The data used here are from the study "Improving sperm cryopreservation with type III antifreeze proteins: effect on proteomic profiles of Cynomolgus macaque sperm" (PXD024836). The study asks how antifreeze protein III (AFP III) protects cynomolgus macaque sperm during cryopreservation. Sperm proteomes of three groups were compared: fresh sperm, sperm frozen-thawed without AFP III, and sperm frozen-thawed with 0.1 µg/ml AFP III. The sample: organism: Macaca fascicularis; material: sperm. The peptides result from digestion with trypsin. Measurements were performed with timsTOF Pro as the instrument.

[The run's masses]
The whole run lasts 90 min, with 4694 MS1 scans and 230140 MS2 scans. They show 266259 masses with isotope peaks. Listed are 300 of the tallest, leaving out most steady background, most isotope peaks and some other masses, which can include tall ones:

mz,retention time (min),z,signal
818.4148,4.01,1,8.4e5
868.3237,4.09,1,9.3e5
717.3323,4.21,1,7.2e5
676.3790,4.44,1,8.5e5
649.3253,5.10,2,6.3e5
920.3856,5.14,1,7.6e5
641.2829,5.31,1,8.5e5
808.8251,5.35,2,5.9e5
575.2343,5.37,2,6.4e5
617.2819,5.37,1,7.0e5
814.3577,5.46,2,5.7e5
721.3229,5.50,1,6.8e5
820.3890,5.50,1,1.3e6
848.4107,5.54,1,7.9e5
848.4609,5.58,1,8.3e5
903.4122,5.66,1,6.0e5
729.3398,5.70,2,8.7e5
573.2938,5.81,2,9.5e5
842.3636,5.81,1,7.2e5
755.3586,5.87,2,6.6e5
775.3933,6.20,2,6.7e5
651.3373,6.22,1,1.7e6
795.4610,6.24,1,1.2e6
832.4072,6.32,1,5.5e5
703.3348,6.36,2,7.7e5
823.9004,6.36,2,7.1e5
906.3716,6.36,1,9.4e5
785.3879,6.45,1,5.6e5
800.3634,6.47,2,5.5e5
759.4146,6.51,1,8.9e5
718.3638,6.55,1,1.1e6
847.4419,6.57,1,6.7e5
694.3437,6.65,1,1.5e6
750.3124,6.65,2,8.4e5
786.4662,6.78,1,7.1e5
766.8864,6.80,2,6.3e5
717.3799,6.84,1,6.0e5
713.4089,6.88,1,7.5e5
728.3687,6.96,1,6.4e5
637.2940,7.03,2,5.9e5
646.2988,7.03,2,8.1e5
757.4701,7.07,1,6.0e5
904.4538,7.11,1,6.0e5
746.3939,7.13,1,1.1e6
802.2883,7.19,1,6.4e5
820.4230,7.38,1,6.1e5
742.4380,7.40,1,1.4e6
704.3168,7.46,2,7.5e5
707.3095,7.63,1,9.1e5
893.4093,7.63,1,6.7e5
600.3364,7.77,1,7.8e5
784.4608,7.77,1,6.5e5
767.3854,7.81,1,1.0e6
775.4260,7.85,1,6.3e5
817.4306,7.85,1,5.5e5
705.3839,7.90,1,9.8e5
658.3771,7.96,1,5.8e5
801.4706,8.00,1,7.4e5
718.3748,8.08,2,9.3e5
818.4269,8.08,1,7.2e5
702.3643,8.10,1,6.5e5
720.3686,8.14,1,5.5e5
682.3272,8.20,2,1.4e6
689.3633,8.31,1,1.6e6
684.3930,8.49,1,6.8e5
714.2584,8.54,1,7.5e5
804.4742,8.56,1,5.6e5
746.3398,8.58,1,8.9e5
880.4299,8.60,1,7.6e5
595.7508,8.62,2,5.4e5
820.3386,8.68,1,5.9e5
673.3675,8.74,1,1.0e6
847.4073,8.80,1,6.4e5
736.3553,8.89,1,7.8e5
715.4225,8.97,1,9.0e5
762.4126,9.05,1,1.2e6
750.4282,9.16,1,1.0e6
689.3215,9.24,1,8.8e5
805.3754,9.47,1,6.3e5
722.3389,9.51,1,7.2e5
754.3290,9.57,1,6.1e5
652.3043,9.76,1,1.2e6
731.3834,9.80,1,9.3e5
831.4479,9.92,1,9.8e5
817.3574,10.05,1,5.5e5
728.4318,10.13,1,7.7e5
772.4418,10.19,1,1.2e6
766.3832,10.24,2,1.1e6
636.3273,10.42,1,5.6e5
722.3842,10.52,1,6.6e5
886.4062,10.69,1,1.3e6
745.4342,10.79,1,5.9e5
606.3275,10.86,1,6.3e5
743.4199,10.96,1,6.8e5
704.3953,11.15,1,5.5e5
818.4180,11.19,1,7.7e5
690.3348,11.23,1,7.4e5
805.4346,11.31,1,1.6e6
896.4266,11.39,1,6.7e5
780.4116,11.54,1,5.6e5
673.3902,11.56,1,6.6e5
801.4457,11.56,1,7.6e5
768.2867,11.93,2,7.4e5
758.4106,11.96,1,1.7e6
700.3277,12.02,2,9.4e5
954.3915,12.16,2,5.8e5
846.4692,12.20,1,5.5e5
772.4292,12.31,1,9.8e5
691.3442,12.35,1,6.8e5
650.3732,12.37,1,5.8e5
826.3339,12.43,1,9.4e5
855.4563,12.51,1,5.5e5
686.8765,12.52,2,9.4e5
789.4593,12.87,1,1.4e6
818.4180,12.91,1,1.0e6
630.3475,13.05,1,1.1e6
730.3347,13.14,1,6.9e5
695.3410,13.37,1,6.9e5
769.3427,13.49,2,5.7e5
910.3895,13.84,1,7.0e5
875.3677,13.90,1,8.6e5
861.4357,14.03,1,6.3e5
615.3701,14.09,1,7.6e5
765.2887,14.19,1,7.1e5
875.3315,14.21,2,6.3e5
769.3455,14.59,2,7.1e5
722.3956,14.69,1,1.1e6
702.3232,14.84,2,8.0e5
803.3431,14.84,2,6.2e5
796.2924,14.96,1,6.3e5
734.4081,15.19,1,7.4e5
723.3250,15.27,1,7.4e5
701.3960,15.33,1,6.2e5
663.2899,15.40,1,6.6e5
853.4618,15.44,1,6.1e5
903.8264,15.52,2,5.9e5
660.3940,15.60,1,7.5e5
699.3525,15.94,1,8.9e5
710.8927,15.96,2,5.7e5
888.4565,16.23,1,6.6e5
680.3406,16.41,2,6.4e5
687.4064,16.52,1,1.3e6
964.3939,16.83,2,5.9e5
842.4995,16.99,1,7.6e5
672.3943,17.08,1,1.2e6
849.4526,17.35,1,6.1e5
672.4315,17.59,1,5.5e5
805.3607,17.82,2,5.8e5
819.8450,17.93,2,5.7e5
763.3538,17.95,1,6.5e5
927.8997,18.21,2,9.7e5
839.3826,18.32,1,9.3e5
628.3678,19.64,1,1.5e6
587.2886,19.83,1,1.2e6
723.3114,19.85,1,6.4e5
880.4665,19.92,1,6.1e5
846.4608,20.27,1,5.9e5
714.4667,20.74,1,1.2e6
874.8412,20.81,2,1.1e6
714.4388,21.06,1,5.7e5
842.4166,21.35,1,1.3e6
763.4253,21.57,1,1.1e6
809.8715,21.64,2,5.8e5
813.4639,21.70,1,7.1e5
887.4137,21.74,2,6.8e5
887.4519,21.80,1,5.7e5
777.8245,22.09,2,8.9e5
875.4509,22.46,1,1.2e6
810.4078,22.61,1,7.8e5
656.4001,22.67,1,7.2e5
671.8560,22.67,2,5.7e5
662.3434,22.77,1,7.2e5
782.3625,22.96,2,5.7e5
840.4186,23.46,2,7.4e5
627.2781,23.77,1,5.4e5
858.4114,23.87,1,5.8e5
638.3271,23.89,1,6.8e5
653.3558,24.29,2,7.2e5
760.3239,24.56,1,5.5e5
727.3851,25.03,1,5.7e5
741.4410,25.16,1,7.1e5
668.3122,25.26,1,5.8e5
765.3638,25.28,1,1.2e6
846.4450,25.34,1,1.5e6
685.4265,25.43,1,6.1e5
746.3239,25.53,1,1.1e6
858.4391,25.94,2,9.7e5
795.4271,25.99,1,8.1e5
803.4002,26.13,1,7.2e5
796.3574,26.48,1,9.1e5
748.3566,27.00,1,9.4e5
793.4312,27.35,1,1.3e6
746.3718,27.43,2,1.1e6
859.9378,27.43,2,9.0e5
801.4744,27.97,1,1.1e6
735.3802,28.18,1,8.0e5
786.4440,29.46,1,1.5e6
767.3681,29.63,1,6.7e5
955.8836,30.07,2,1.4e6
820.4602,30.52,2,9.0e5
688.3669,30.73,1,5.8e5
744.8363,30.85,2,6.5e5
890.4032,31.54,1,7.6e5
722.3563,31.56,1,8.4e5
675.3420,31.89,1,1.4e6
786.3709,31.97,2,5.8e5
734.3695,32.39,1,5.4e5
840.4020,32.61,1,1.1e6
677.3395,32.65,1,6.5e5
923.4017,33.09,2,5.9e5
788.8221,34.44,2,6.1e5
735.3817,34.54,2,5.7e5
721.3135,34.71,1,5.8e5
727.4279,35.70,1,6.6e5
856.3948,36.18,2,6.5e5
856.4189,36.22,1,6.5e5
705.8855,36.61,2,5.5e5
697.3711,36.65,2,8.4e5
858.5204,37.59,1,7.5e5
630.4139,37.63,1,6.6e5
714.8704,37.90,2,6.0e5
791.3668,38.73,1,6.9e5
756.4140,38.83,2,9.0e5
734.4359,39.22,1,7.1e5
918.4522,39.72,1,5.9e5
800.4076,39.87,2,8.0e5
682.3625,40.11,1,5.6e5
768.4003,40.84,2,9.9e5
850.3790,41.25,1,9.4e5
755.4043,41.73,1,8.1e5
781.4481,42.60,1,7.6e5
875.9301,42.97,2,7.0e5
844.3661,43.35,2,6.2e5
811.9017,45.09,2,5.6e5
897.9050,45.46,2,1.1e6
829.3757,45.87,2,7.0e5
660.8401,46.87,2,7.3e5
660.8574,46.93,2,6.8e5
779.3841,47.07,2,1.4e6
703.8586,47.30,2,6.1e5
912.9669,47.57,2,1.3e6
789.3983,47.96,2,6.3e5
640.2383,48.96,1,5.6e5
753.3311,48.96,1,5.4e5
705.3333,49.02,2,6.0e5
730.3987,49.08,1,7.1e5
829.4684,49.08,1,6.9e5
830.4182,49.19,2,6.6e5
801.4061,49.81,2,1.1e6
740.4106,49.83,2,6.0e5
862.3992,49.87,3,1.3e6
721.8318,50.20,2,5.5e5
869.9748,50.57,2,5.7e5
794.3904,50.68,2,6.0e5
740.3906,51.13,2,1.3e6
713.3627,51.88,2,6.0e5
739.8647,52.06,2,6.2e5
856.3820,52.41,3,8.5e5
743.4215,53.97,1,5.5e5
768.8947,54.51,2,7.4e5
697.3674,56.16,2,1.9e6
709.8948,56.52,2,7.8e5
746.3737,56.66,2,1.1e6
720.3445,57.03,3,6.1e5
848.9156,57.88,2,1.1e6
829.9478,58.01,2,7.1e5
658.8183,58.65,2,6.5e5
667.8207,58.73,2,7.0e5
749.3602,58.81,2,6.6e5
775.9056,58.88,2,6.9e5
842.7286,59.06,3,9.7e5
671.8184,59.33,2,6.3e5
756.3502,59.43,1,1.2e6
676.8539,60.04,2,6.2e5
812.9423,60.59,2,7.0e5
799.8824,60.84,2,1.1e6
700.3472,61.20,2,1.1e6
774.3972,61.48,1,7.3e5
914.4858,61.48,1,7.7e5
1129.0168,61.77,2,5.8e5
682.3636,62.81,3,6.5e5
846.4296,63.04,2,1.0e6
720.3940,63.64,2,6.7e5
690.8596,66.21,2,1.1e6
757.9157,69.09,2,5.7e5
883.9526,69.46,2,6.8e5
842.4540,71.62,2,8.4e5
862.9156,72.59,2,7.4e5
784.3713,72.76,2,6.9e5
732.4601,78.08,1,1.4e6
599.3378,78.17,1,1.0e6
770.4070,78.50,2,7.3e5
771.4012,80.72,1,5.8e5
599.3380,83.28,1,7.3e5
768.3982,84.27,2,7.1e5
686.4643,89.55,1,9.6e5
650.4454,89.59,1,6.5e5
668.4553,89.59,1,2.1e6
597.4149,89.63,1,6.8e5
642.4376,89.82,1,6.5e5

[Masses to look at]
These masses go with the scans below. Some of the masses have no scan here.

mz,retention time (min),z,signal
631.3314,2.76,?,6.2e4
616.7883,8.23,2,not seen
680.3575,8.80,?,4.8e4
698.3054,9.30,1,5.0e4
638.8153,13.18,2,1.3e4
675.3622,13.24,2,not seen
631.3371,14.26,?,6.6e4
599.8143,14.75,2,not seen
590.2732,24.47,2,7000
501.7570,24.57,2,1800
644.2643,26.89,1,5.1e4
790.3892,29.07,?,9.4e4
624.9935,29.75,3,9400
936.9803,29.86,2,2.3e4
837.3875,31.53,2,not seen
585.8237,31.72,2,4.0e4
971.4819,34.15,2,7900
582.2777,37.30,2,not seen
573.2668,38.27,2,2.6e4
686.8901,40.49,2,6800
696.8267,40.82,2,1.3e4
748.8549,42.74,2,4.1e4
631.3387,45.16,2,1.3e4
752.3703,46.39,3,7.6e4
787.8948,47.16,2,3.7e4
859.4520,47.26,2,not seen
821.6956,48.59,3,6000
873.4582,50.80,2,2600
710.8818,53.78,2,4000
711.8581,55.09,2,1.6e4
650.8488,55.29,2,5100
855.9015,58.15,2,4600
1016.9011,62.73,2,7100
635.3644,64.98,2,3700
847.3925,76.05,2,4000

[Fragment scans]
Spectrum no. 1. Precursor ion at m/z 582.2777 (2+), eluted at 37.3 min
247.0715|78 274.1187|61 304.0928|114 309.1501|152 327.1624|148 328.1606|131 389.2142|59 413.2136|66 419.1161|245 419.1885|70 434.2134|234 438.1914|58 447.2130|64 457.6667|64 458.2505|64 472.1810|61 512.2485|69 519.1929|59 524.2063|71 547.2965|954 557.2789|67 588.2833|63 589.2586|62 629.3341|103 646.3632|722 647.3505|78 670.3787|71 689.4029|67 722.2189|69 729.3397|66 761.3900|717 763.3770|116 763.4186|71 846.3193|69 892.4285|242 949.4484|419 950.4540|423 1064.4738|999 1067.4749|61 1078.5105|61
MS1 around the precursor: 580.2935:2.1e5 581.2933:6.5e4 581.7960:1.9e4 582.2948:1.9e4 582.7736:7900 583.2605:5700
Candidates, best first: {"VDGMDVLC(+57.02)VR": "99%"}
Fragment assignments: 434.2134 y3 +C(+57.02)VR | 547.2965 y4 +L | 646.3632 y5 +V | 761.3900 y6 +D | 892.4285 y7 +M | 949.4484 y8 +G | 1064.4738 y9 +D | 629.3341 y5-NH3 | 247.0715 int(MD) | 274.1187 int(LC(+57.02)) | 304.0928 int(DGM) | 419.1161 int(DGMD) | 950.4540 y8+i

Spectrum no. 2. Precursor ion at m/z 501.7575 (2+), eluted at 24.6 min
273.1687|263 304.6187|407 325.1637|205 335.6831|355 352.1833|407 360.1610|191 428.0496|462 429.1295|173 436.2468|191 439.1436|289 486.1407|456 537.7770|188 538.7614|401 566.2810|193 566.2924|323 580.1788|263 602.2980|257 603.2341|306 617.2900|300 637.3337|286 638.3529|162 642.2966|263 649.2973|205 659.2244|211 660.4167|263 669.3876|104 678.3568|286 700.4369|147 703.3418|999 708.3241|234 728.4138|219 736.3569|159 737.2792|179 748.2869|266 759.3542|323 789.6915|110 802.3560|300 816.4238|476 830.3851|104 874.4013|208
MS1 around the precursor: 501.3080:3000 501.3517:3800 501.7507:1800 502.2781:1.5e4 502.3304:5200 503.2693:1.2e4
Candidates, best first: {"WIHEVYR": "95%"}
Fragment assignments: 566.2924 y4 | 703.3418 y5 +H | 352.1833 y5(2+) | 816.4238 y6 +I | 566.2810 b4

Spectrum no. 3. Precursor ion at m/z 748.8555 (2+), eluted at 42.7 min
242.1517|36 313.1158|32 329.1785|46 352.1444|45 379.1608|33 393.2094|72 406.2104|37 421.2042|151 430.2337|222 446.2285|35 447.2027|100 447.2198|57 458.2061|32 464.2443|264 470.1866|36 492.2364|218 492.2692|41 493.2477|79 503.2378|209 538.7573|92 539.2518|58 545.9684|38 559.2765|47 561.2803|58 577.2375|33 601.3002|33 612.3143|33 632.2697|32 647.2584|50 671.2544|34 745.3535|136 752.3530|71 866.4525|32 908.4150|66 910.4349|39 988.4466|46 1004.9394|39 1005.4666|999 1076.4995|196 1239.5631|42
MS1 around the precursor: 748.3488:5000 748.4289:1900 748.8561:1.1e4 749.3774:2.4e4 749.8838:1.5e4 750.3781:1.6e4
Candidates, best first: {"SGLYAPYWEPSAR": "99%"}
Fragment assignments: 430.2337 y4 | 559.2765 y5 +E | 745.3535 y6 +W | 908.4150 y7 +Y | 1005.4666 y8 +P | 503.2378 y8(2+) | 1076.4995 y9 +A | 538.7573 y9(2+) | 1239.5631 y10 +Y | 421.2042 b4 | 492.2364 b5 +A | 752.3530 b7 +PY | 988.4466 y8-NH3 | 393.2094 a4 | 464.2443 a5

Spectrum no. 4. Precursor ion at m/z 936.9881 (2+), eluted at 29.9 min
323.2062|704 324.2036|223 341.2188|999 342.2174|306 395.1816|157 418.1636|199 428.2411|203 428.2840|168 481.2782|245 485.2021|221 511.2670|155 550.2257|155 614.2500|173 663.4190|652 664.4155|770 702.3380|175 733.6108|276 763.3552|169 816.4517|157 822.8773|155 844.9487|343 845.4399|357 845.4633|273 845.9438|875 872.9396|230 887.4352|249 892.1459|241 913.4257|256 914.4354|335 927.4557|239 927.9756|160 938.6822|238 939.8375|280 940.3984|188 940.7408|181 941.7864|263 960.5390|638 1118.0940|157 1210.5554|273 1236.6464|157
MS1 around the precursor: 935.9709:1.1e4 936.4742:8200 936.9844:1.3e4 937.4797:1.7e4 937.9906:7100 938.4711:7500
Candidates, best first: {"PSPVQQEFPAEPPKPPK": "75%"}
Fragment assignments: 341.2188 y3 +PPK | 663.4190 y6 +PPK | 960.5390 y9 +PAE | 1236.6464 y11 +EF | 844.9487 y15(2+) | 913.4257 b8 | 1210.5554 b11 +PAE | 323.2062 y3-H2O | 845.4633 y8-H2O | 927.9756 parent-H2O(2+)

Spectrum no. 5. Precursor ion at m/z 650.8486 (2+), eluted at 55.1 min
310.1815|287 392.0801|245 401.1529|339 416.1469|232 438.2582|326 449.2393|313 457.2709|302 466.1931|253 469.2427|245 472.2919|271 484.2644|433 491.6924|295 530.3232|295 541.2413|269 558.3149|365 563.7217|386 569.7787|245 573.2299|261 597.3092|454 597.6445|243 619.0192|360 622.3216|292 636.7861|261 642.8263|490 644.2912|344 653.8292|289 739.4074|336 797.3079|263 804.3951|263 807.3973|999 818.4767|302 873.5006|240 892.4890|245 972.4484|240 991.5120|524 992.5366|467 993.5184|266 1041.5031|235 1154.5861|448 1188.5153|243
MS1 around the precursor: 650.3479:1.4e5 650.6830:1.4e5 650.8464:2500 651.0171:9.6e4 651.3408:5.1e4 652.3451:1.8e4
Candidates, best first: {"NRPDLPNLAYK": "30%"}
Fragment assignments: 310.1815 y2 +YK | 818.4767 y7 | 807.3973 b7 | 1154.5861 b10 +LAY

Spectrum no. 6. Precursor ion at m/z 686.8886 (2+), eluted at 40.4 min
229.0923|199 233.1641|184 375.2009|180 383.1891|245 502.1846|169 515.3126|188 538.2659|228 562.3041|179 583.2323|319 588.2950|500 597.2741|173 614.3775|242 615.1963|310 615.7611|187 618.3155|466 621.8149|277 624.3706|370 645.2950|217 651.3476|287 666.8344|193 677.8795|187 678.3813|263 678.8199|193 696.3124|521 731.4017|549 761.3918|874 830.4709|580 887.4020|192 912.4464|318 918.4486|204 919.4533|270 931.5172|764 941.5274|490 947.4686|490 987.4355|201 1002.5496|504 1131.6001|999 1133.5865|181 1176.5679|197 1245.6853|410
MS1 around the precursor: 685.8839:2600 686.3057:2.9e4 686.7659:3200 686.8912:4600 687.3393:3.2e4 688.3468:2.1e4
Candidates, best first: {"KLEATVIGEWVK": "99%"}
Fragment assignments: 618.3155 y5 | 731.4017 y6 +I | 830.4709 y7 +V | 931.5172 y8 +T | 1002.5496 y9 +A | 1131.6001 y10 +E | 941.5274 b9 | 624.3706 b6-H2O | 677.8795 parent-H2O(2+) | 678.3813 parent-NH3(2+)

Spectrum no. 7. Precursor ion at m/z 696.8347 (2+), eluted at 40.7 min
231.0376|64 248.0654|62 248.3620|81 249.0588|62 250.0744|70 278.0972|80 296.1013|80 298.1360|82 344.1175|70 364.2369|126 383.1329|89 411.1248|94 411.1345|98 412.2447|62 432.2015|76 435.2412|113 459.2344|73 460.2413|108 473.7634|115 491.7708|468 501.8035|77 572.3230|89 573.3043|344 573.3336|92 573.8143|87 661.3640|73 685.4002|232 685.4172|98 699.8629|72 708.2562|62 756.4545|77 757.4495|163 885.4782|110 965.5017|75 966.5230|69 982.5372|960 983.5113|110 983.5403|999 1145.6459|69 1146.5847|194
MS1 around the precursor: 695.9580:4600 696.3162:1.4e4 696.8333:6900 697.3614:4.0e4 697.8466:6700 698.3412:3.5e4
Candidates, best first: {"SC(+57.02)YPEALLHFR": "99%"}
Fragment assignments: 459.2344 y3 +HFR | 572.3230 y4 +L | 685.4172 y5 +L | 756.4545 y6 +A | 885.4782 y7 +E | 982.5372 y8 +P | 491.7708 y8(2+) | 573.3043 y9(2+) +Y | 248.0654 b2 +SC(+57.02) | 411.1345 b3 +Y | 708.2562 b6 +PEA | 965.5017 y8-NH3 | 383.1329 a3 | 298.1360 int(PEA) | 661.3640 int(PEALLH) | 983.5403 y8+i

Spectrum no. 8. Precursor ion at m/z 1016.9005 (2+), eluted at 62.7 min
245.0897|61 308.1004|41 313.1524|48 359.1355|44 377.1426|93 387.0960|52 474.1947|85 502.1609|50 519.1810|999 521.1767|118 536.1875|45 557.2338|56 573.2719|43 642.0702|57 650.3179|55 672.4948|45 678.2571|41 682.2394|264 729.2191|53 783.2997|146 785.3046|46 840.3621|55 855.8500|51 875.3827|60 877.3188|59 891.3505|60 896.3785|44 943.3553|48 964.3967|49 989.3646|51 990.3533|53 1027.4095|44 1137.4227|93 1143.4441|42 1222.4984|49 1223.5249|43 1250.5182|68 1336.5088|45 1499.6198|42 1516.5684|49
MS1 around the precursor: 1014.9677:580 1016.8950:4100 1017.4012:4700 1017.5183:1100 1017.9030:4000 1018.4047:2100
Candidates, best first: {"DFNPVC(+57.02)GTDMITYPNEC(+57.02)": "99%"}
Fragment assignments: 519.1810 y4 | 682.2394 y5 +Y | 783.2997 y6 +T | 896.3785 y7 +I | 1027.4095 y8 +M | 377.1426 b3 +DFN | 474.1947 b4 +P | 573.2719 b5 +V | 891.3505 b8 +C(+57.02)GT | 1137.4227 b10 +DM | 1250.5182 b11 +I | 502.1609 y4-NH3 | 245.0897 b2-H2O | 359.1355 b3-H2O | 989.3646 b9-NH3

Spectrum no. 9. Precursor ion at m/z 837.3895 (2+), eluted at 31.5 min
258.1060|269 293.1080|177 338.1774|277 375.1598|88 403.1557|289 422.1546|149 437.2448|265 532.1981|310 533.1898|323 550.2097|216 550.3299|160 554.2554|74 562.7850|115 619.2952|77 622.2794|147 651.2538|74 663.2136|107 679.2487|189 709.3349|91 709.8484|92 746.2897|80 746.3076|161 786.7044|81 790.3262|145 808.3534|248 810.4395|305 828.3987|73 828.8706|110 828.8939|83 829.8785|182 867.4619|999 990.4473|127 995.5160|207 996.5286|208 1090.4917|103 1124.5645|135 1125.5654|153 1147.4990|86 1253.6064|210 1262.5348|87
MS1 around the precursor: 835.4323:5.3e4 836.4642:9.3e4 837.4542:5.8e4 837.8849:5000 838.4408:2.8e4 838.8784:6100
Candidates, best first: {"EQYEEQGPYIVYR": "99%"}
Fragment assignments: 338.1774 y2 +YR | 437.2448 y3 +V | 550.3299 y4 +I | 810.4395 y6 +PY | 867.4619 y7 +G | 995.5160 y8 +Q | 1124.5645 y9 +E | 562.7850 y9(2+) | 1253.6064 y10 +E | 258.1060 b2 +EQ | 550.2097 b4 +YE | 679.2487 b5 +E | 403.1557 b3-H2O | 532.1981 b4-H2O | 533.1898 b4-NH3 | 651.2538 a5 | 828.8706 parent-NH3(2+) | 293.1080 int(YE) | 422.1546 int(YEE) | 1125.5654 y9+i

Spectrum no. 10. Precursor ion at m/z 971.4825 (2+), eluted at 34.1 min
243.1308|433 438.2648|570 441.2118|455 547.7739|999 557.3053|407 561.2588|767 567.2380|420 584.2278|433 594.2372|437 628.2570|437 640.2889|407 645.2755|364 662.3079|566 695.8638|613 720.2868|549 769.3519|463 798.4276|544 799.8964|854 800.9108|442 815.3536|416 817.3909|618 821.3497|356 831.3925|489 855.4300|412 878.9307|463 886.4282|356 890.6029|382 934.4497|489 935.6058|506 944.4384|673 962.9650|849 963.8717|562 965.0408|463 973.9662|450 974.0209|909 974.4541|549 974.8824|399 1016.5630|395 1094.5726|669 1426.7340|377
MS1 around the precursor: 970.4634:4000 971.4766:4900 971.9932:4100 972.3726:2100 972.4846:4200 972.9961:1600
Candidates, best first: {"GIENFTSVSC(+57.02)KPPSPPPK": "50%"}
Fragment assignments: 438.2648 y4 | 1094.5726 y10 | 547.7739 y10(2+) | 886.4282 y16(2+) | 561.2588 b5 | 662.3079 b6 +T | 934.4497 y17-NH3(2+) | 645.2755 b6-NH3 | 831.3925 b8-NH3 | 962.9650 parent-NH3(2+)

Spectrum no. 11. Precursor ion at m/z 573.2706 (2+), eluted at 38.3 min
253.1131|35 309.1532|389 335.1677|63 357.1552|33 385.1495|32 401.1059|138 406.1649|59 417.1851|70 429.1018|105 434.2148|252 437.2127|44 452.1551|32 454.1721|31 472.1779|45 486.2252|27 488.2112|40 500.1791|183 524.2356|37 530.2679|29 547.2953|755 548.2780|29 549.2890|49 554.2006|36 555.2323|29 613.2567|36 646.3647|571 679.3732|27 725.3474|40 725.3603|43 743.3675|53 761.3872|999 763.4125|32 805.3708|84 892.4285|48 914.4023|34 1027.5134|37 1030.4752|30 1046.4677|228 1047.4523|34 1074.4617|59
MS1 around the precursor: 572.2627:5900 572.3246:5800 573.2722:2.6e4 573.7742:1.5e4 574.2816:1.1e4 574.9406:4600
Relative to scan 1, this peptide measures about 18.01 Da lighter. The peaks in common include that scan's y3, y4, y5, y6 and y7. Moved by the same mass: that scan's y9 to 1046.4677.
Candidates, best first: {"VD(-18.01)GMDVLC(+57.02)VR": "85%"}
Fragment assignments: 434.2148 y3 +C(+57.02)VR | 547.2953 y4 +L | 646.3647 y5 +V | 761.3872 y6 +D | 892.4285 y7 +M | 1046.4677 y9 +D(-18.01)G | 385.1495 b4 | 500.1791 b5 +D | 417.1851 y3-NH3 | 530.2679 y4-NH3 | 357.1552 a4 | 472.1779 a5 | 401.1059 int(D(-18.01)GMD) | 488.2112 int(DVLC(+57.02))

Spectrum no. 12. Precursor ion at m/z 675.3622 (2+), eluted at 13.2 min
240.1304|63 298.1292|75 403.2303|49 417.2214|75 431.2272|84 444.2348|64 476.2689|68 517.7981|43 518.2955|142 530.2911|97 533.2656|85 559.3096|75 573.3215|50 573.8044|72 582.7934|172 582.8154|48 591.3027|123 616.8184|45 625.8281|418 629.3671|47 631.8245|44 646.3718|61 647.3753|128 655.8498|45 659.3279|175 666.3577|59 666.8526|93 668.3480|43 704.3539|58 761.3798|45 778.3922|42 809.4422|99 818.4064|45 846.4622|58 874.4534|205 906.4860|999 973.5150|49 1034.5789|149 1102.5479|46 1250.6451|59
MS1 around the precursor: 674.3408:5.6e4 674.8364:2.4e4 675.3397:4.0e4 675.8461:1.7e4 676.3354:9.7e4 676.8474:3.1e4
Candidates, best first: {"VSEKPYGIVETK": "99%"}
Fragment assignments: 476.2689 y4 | 646.3718 y6 +GI | 809.4422 y7 +Y | 906.4860 y8 +P | 1034.5789 y9 +K | 517.7981 y9(2+) | 1250.6451 y11 +SE | 625.8281 y11(2+) | 444.2348 b4 | 704.3539 b6 +PY | 761.3798 b7 +G | 874.4534 b8 +I | 973.5150 b9 +V | 573.8044 y10-NH3(2+) | 616.8184 y11-H2O(2+) | 846.4622 a8 | 666.3577 parent-H2O(2+) | 666.8526 parent-NH3(2+) | 431.2272 int(PYGI) | 530.2911 int(PYGIV)

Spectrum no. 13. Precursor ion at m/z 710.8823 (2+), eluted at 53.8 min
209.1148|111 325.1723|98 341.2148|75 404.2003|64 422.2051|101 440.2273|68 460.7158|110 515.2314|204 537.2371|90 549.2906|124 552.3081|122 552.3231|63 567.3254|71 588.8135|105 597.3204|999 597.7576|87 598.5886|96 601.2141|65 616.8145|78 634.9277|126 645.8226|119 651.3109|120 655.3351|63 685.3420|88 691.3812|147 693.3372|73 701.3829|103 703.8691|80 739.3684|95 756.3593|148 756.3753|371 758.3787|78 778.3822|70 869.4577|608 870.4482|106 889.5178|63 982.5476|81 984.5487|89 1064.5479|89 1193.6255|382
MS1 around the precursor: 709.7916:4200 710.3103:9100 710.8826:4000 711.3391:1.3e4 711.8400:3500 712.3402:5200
Candidates, best first: {"LNPNLLAGIHC(+57.02)AK": "99%"}
Fragment assignments: 515.2314 y4 | 685.3420 y6 +GI | 756.3753 y7 +A | 869.4577 y8 +L | 982.5476 y9 +L | 1193.6255 y11 +PN | 597.3204 y11(2+) | 552.3081 b5 | 588.8135 y11-NH3(2+) | 645.8226 y12-NH3(2+) | 422.2051 b4-NH3 | 889.5178 b9-NH3 | 341.2148 int(NLL)

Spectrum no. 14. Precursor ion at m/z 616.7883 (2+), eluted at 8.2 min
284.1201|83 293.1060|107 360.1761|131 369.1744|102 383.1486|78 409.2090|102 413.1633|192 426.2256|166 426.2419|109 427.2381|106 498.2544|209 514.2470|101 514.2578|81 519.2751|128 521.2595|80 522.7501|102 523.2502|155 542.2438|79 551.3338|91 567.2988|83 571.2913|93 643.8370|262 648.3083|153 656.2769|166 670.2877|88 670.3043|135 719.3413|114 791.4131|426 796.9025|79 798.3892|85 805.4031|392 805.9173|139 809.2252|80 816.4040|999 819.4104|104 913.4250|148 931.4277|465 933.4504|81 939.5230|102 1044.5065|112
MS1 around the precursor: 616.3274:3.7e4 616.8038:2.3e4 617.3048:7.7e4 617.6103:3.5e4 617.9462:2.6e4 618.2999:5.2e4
Candidates, best first: {"GMLDPAEKDEK": "99%"}
Fragment assignments: 519.2751 y4 | 648.3083 y5 +E | 719.3413 y6 +A | 360.1761 y6(2+) | 816.4040 y7 +P | 931.4277 y8 +D | 1044.5065 y9 +L | 522.7501 y9(2+) | 798.3892 y7-H2O | 913.4250 y8-H2O | 514.2470 y9-NH3(2+) | 284.1201 int(DPA) | 413.1633 int(DPAE)

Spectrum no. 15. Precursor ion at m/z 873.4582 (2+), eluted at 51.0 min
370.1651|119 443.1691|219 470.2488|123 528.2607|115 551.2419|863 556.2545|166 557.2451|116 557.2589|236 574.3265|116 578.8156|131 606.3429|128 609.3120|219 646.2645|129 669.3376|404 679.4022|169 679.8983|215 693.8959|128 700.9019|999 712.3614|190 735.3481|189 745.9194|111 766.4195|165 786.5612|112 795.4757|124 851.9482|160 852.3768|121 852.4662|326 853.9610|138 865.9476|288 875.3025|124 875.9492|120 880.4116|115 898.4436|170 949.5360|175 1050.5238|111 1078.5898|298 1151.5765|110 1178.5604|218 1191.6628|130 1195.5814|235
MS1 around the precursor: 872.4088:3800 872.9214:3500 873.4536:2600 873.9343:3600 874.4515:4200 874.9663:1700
Candidates, best first: {"DTEPLIQTAKTTLGSK(+43.01)": "20%", "DTEPLIQTAK(+43.01)TTLGSK": "20%"}
The peaks do not settle the modification site.
Fragment assignments under the best match: 700.9019 y13(2+) | 443.1691 b4 | 556.2545 b5 +L | 669.3376 b6 +I | 898.4436 b8 +QT | 528.2607 a5

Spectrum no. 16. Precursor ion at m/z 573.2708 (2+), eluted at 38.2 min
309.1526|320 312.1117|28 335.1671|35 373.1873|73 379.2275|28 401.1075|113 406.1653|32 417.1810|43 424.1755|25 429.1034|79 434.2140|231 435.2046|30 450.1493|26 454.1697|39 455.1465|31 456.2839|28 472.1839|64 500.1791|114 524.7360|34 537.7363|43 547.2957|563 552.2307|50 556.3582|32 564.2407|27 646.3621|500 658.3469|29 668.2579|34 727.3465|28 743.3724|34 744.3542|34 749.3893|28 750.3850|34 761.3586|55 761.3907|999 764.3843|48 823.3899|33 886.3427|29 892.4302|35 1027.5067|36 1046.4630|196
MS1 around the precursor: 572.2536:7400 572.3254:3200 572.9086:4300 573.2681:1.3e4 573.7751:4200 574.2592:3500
The same precursor as scan 11 and at about the same time. Shared peaks include that scan's b5, y3, y4, y5, y6, y7 and y9.
Candidates, best first: {"VD(-18.01)GMDVLC(+57.02)VR": "85%"}
Fragment assignments: 434.2140 y3 +C(+57.02)VR | 547.2957 y4 +L | 646.3621 y5 +V | 761.3907 y6 +D | 892.4302 y7 +M | 1046.4630 y9 +D(-18.01)G | 500.1791 b5 | 417.1810 y3-NH3 | 743.3724 y6-H2O | 744.3542 y6-NH3 | 472.1839 a5 | 373.1873 int(VLC(+57.02)) | 401.1075 int(D(-18.01)GMD)

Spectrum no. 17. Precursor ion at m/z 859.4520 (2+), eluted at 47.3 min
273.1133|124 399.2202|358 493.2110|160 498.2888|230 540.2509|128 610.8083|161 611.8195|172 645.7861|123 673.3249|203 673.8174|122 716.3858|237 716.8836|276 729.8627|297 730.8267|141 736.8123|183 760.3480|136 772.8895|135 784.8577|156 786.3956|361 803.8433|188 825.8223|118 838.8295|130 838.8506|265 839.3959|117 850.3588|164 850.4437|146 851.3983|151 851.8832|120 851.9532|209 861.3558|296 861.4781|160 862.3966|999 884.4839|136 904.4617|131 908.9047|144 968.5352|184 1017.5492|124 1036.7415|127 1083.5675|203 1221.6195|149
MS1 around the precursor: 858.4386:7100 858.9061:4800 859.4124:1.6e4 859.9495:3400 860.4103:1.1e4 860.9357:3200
Candidates, best first: {"GIDLVHDTVEHELIK": "99%"}
Fragment assignments: 968.5352 y8 | 1083.5675 y9 +D | 610.8083 y10(2+) +H | 716.8836 y12(2+) +LV | 399.2202 b4 | 498.2888 b5 +V | 673.3249 b12(2+) | 729.8627 b13(2+) +L | 786.3956 b14(2+) +I | 850.4437 parent-H2O(2+)

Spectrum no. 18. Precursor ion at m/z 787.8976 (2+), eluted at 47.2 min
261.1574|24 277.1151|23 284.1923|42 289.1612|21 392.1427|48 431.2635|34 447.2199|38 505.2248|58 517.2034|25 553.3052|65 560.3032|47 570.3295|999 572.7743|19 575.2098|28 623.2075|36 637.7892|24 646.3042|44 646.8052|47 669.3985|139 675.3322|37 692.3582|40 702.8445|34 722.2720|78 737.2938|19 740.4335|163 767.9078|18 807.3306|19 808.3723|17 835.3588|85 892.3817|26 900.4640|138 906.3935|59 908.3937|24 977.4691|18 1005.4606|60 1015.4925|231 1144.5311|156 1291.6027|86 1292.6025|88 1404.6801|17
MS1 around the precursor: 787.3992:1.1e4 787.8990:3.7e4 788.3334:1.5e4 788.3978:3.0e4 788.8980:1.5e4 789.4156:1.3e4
Candidates, best first: {"AVIFEDC(+57.02)AVPLANR": "99%"}
Fragment assignments: 289.1612 y2 +NR | 570.3295 y5 +PLA | 669.3985 y6 +V | 740.4335 y7 +A | 900.4640 y8 +C(+57.02) | 1015.4925 y9 +D | 1144.5311 y10 +E | 572.7743 y10(2+) | 1291.6027 y11 +F | 646.3042 y11(2+) | 1404.6801 y12 +I | 702.8445 y12(2+) | 284.1923 b3 +AVI | 431.2635 b4 +F | 560.3032 b5 +E | 675.3322 b6 +D | 835.3588 b7 +C(+57.02) | 906.3935 b8 +A | 1005.4606 b9 +V | 553.3052 y5-NH3 | 637.7892 y11-NH3(2+) | 977.4691 a9 | 261.1574 int(IF) | 277.1151 int(FE) | 392.1427 int(FED) | 505.2248 int(IFED) | 646.8052 y11(2+)+i | 1292.6025 y11+i

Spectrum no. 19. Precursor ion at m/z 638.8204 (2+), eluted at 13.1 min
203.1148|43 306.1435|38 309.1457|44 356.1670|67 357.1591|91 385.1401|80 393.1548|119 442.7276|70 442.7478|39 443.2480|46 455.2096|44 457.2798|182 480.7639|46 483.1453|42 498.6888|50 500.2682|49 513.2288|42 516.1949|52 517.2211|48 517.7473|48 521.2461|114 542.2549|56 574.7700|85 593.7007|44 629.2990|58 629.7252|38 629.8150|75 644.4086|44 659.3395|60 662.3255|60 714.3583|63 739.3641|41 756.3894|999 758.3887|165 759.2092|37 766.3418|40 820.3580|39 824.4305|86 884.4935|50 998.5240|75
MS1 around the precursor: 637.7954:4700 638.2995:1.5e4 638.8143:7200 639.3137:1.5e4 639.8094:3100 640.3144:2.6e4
Candidates, best first: {"FMNKPSDGRPK": "99%"}
Fragment assignments: 457.2798 y4 | 659.3395 y6 +SD | 756.3894 y7 +P | 884.4935 y8 +K | 442.7478 y8(2+) | 998.5240 y9 +N | 393.1548 b3 +FMN | 521.2461 b4 +K | 820.3580 b7 +PSD | 739.3641 y7-NH3 | 629.8150 parent-H2O(2+)

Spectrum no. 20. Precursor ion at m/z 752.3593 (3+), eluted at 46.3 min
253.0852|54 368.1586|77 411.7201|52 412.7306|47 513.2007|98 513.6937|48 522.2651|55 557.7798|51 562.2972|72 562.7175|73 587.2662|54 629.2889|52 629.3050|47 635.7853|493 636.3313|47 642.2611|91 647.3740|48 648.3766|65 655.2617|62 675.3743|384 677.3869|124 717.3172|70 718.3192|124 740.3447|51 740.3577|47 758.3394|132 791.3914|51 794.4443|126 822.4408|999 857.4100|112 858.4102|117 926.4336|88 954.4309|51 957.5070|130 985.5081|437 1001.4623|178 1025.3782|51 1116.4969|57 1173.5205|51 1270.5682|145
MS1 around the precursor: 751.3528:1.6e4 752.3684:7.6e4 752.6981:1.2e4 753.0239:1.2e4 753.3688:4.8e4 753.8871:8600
Candidates, best first: {"RYELLFYPGDGSVEMHDVK": "99%"}
Fragment assignments: 629.3050 y5 | 758.3394 y6 +E | 857.4100 y7 +V | 1001.4623 y9 +GS | 1116.4969 y10 +D | 1173.5205 y11 +G | 587.2662 y11(2+) | 1270.5682 y12 +P | 635.7853 y12(2+) | 717.3172 y13(2+) +Y | 562.2972 b4 | 675.3743 b5 +L | 822.4408 b6 +F | 411.7201 b6(2+) | 985.5081 b7 +Y | 740.3447 y6-H2O | 926.4336 y8-H2O | 740.3577 b13-H2O(2+) | 957.5070 a7 | 858.4102 y7+i

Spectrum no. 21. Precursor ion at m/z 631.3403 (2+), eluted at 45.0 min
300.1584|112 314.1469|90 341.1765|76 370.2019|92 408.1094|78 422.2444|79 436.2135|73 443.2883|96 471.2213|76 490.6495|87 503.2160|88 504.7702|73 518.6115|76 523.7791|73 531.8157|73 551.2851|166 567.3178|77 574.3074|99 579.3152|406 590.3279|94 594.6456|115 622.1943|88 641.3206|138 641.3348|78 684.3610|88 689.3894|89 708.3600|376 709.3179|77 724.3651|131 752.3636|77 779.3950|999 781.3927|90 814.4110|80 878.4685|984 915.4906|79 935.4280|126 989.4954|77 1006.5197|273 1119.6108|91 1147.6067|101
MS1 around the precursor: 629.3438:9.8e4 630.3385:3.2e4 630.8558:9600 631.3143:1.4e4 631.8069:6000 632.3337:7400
Candidates, best first: {"AALQVAEGFISR": "99%"}
Fragment assignments: 579.3152 y5 | 708.3600 y6 +E | 779.3950 y7 +A | 878.4685 y8 +V | 1006.5197 y9 +Q | 1119.6108 y10 +L | 989.4954 y9-NH3

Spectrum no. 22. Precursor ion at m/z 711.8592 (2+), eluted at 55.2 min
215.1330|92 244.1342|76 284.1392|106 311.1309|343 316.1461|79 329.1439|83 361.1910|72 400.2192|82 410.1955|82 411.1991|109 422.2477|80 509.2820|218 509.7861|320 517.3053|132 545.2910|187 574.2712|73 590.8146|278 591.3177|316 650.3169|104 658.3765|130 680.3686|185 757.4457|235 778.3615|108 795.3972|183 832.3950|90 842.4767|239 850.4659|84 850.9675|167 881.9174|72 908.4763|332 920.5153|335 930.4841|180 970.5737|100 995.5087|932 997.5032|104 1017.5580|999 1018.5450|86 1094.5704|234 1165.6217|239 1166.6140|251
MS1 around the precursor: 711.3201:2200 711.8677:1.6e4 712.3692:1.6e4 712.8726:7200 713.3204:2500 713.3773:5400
Candidates, best first: {"EQAVSLDYWLAK": "99%"}
Fragment assignments: 517.3053 y4 | 680.3686 y5 +Y | 795.3972 y6 +D | 908.4763 y7 +L | 995.5087 y8 +S | 1094.5704 y9 +V | 1165.6217 y10 +A | 329.1439 b3 +EQA | 778.3615 y6-NH3 | 311.1309 b3-H2O | 410.1955 b4-H2O | 316.1461 int(SLD)

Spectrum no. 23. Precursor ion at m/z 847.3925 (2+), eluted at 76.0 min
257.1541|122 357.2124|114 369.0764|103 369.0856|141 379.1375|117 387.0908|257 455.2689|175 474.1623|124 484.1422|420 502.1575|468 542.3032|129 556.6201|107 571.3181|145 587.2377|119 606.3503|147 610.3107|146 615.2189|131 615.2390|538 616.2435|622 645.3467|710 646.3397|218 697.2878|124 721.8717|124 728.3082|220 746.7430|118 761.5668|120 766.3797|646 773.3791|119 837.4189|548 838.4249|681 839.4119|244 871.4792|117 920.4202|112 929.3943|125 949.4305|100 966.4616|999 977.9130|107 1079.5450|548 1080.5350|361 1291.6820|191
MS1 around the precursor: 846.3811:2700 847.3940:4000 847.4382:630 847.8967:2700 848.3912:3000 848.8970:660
Candidates, best first: {"C(+39.99)SSSPLLEAC(+57.02)AFLQK": "70%"}
Fragment assignments: 606.3503 y5 | 766.3797 y6 +C(+57.02) | 837.4189 y7 +A | 966.4616 y8 +E | 1079.5450 y9 +L | 645.3467 y11(2+) +PL | 502.1575 b5 | 615.2390 b6 +L | 728.3082 b7 +L | 949.4305 y8-NH3 | 387.0908 b4-H2O | 484.1422 b5-H2O | 474.1623 a5 | 379.1375 int(C(+57.02)AF)

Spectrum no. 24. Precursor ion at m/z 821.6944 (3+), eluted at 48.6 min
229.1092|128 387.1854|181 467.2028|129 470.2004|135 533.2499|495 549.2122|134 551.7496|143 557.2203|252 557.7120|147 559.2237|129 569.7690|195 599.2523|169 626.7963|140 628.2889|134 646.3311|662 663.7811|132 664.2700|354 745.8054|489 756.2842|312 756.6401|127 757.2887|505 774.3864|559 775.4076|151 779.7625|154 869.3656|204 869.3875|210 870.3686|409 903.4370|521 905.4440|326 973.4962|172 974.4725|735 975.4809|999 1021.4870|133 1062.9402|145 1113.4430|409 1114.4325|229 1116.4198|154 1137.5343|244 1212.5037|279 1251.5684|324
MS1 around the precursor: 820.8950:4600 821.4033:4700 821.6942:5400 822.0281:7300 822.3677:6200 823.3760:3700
Candidates, best first: {"HSESWELDEVNYAEQLQEEK": "99%"}
Fragment assignments: 533.2499 y4 | 646.3311 y5 +L | 774.3864 y6 +Q | 903.4370 y7 +E | 974.4725 y8 +A | 1137.5343 y9 +Y | 1251.5684 y10 +N | 756.2842 b6 | 869.3875 b7 +L | 1113.4430 b9 +DE | 557.2203 b9(2+) | 1212.5037 b10 +V | 663.7811 b11(2+) +N | 387.1854 y3-H2O

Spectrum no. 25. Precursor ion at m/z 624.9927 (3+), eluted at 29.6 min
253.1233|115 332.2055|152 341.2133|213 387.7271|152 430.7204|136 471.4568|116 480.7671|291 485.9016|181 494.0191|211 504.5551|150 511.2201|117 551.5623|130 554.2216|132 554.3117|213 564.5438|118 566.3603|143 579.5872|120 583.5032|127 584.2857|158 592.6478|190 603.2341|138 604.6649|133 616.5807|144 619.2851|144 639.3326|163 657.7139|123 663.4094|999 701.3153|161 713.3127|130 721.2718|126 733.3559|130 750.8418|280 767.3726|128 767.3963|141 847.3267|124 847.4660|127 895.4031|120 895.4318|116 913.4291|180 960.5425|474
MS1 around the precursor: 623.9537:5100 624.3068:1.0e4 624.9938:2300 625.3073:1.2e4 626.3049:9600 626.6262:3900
Candidates, best first: {"PSPVQQEFPAEPPKPPK": "90%"}
Fragment assignments: 341.2133 y3 +PPK | 566.3603 y5 +PK | 663.4094 y6 +P | 332.2055 y6(2+) | 960.5425 y9 +PAE | 480.7671 y9(2+) | 554.3117 y10(2+) +F | 913.4291 b8 | 387.7271 y7-H2O(2+) | 895.4318 b8-H2O

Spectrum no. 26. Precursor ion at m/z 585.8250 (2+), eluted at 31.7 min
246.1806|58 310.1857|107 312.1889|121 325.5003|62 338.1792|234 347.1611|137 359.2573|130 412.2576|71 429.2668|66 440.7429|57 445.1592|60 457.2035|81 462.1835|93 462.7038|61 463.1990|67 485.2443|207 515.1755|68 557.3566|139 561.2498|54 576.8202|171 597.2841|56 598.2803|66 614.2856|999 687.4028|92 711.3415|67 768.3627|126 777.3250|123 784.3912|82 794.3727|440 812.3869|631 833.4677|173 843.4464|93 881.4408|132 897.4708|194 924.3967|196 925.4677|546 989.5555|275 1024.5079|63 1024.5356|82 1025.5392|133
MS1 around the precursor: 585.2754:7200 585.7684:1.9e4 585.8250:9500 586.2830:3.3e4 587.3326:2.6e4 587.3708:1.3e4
Candidates, best first: unknown

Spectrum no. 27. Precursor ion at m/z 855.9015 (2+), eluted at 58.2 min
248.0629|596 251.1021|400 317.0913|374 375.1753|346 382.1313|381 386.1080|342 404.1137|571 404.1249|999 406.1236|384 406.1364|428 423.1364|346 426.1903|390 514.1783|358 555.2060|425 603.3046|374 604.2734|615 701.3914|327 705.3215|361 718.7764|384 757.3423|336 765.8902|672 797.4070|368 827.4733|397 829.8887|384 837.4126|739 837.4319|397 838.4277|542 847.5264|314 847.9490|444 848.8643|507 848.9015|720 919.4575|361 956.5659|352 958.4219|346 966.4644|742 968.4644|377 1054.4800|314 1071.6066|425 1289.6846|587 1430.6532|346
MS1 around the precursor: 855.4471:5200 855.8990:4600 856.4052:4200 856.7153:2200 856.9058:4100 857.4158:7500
Candidates, best first: {"C(+57.02)SSSPLLEAC(+57.02)AFLQK": "60%"}
Fragment assignments: 837.4319 y7 | 966.4644 y8 +E | 1289.6846 y11 +PLL | 317.0913 b3-H2O | 404.1249 b4-H2O

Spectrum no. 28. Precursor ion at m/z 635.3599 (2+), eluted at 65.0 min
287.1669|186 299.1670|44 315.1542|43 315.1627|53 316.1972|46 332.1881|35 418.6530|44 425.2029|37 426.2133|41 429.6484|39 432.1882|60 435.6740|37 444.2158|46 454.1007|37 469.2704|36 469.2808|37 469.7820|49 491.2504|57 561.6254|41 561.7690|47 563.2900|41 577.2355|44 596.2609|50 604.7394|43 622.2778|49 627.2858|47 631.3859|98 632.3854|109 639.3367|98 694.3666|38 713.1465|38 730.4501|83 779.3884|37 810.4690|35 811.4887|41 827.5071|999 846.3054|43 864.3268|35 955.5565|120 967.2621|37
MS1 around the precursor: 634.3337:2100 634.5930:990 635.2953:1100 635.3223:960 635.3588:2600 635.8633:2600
Candidates, best first: {"SGGLQPVPIVFR": "80%"}
Fragment assignments: 631.3859 y5 | 730.4501 y6 +V | 827.5071 y7 +P | 955.5565 y8 +Q | 315.1627 b4 | 639.3367 b7 +QPV | 810.4690 y7-NH3 | 425.2029 b5-H2O | 287.1669 a4 | 299.1670 int(GLQ)

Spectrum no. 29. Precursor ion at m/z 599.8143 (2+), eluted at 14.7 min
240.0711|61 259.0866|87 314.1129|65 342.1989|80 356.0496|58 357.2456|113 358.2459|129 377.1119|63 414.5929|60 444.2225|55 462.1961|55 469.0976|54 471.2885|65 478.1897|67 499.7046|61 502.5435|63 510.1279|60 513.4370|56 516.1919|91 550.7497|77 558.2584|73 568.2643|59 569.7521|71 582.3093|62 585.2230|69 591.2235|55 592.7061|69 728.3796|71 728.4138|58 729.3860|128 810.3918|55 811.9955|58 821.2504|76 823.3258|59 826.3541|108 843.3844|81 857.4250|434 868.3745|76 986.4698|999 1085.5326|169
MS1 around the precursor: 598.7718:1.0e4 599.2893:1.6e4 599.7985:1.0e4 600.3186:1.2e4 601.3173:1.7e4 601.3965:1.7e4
Candidates, best first: {"IVEEEQNPLK": "99%"}
Fragment assignments: 357.2456 y3 +PLK | 471.2885 y4 +N | 728.3796 y6 +EQ | 857.4250 y7 +E | 986.4698 y8 +E | 1085.5326 y9 +V | 342.1989 b3 +IVE | 582.3093 y5-NH3

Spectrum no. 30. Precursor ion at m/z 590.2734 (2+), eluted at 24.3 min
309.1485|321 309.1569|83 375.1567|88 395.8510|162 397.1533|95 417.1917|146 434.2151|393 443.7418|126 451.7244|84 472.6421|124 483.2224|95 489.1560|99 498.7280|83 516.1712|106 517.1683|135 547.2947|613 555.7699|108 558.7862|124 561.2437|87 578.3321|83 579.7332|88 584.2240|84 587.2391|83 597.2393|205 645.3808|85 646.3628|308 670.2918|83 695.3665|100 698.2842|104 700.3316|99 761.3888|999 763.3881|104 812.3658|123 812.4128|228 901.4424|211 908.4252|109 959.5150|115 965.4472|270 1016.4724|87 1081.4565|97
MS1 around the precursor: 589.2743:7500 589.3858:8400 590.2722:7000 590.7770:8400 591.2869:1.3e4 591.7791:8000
Relative to scan 1, this peptide measures about 15.99 Da heavier. Recurring here: scan 1's y3, y4, y5 and y6. Moved by the same mass: that scan's y7 to 908.4252, y8 to 965.4472.
Candidates, best first: {"VDGM(+15.99)DVLC(+57.02)VR": "99%"}
Fragment assignments: 434.2151 y3 +C(+57.02)VR | 547.2947 y4 +L | 646.3628 y5 +V | 761.3888 y6 +D | 908.4252 y7 +M(+15.99) | 965.4472 y8 +G | 483.2224 y8(2+) | 417.1917 y3-NH3 | 901.4424 y8-CH4SO | 1016.4724 y9-CH4SO | 516.1712 b5-H2O

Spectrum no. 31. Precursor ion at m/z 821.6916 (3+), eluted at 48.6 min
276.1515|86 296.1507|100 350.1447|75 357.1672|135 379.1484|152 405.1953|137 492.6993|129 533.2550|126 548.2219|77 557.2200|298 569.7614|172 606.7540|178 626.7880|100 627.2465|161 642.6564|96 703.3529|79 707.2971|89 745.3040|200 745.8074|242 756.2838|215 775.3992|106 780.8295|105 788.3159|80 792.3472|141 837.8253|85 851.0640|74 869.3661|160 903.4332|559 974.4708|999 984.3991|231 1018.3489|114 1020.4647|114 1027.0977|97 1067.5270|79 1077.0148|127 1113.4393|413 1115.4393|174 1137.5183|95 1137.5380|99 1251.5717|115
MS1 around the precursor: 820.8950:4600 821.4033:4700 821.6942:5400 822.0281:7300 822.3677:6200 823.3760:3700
The same precursor as scan 24 and at about the same time. Shared peaks include scan 24's b6, b9, b9(2+), y4, y7, y8, y9 and y10.
Candidates, best first: {"HSESWELDEVNYAEQLQEEK": "99%"}
Fragment assignments: 276.1515 y2 +EK | 405.1953 y3 +E | 533.2550 y4 +Q | 903.4332 y7 +EQL | 974.4708 y8 +A | 1137.5380 y9 +Y | 1251.5717 y10 +N | 627.2465 b5 | 756.2838 b6 +E | 869.3661 b7 +L | 984.3991 b8 +D | 492.6993 b8(2+) | 1113.4393 b9 +E | 557.2200 b9(2+) | 606.7540 b10(2+) +V | 745.3040 b12(2+) +NY | 780.8295 b13(2+) +A | 548.2219 b9-H2O(2+) | 745.8074 b12(2+)+i

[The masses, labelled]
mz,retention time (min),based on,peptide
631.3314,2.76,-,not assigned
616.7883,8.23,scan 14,GMLDPAEKDEK
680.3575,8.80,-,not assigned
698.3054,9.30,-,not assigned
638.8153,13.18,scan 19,FMNKPSDGRPK
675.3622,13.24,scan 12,VSEKPYGIVETK
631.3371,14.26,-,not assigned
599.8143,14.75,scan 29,IVEEEQNPLK
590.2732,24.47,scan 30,VDGM(+15.99)DVLC(+57.02)VR
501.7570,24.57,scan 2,WIHEVYR
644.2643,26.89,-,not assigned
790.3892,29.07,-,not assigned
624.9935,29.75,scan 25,PSPVQQEFPAEPPKPPK
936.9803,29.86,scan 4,PSPVQQEFPAEPPKPPK (uncertain)
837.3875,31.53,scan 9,EQYEEQGPYIVYR
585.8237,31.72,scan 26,not assigned
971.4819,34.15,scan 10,GIENFTSVSC(+57.02)KPPSPPPK (only a guess)
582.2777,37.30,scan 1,VDGMDVLC(+57.02)VR
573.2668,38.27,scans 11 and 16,VD(-18.01)GMDVLC(+57.02)VR
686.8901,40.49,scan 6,KLEATVIGEWVK
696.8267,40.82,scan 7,SC(+57.02)YPEALLHFR
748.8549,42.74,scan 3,SGLYAPYWEPSAR
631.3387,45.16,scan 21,AALQVAEGFISR
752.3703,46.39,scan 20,RYELLFYPGDGSVEMHDVK
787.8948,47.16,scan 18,AVIFEDC(+57.02)AVPLANR
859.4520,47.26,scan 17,GIDLVHDTVEHELIK
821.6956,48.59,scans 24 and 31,HSESWELDEVNYAEQLQEEK
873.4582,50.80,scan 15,DTEPLIQTAKTTLGSK(+43.01) (only a guess)
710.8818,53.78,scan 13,LNPNLLAGIHC(+57.02)AK
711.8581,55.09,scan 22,EQAVSLDYWLAK
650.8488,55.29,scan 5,NRPDLPNLAYK (only a guess)
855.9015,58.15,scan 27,C(+57.02)SSSPLLEAC(+57.02)AFLQK (uncertain)
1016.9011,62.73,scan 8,DFNPVC(+57.02)GTDMITYPNEC(+57.02)
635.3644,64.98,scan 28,SGGLQPVPIVFR (uncertain)
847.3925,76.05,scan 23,C(+39.99)SSSPLLEAC(+57.02)AFLQK (uncertain)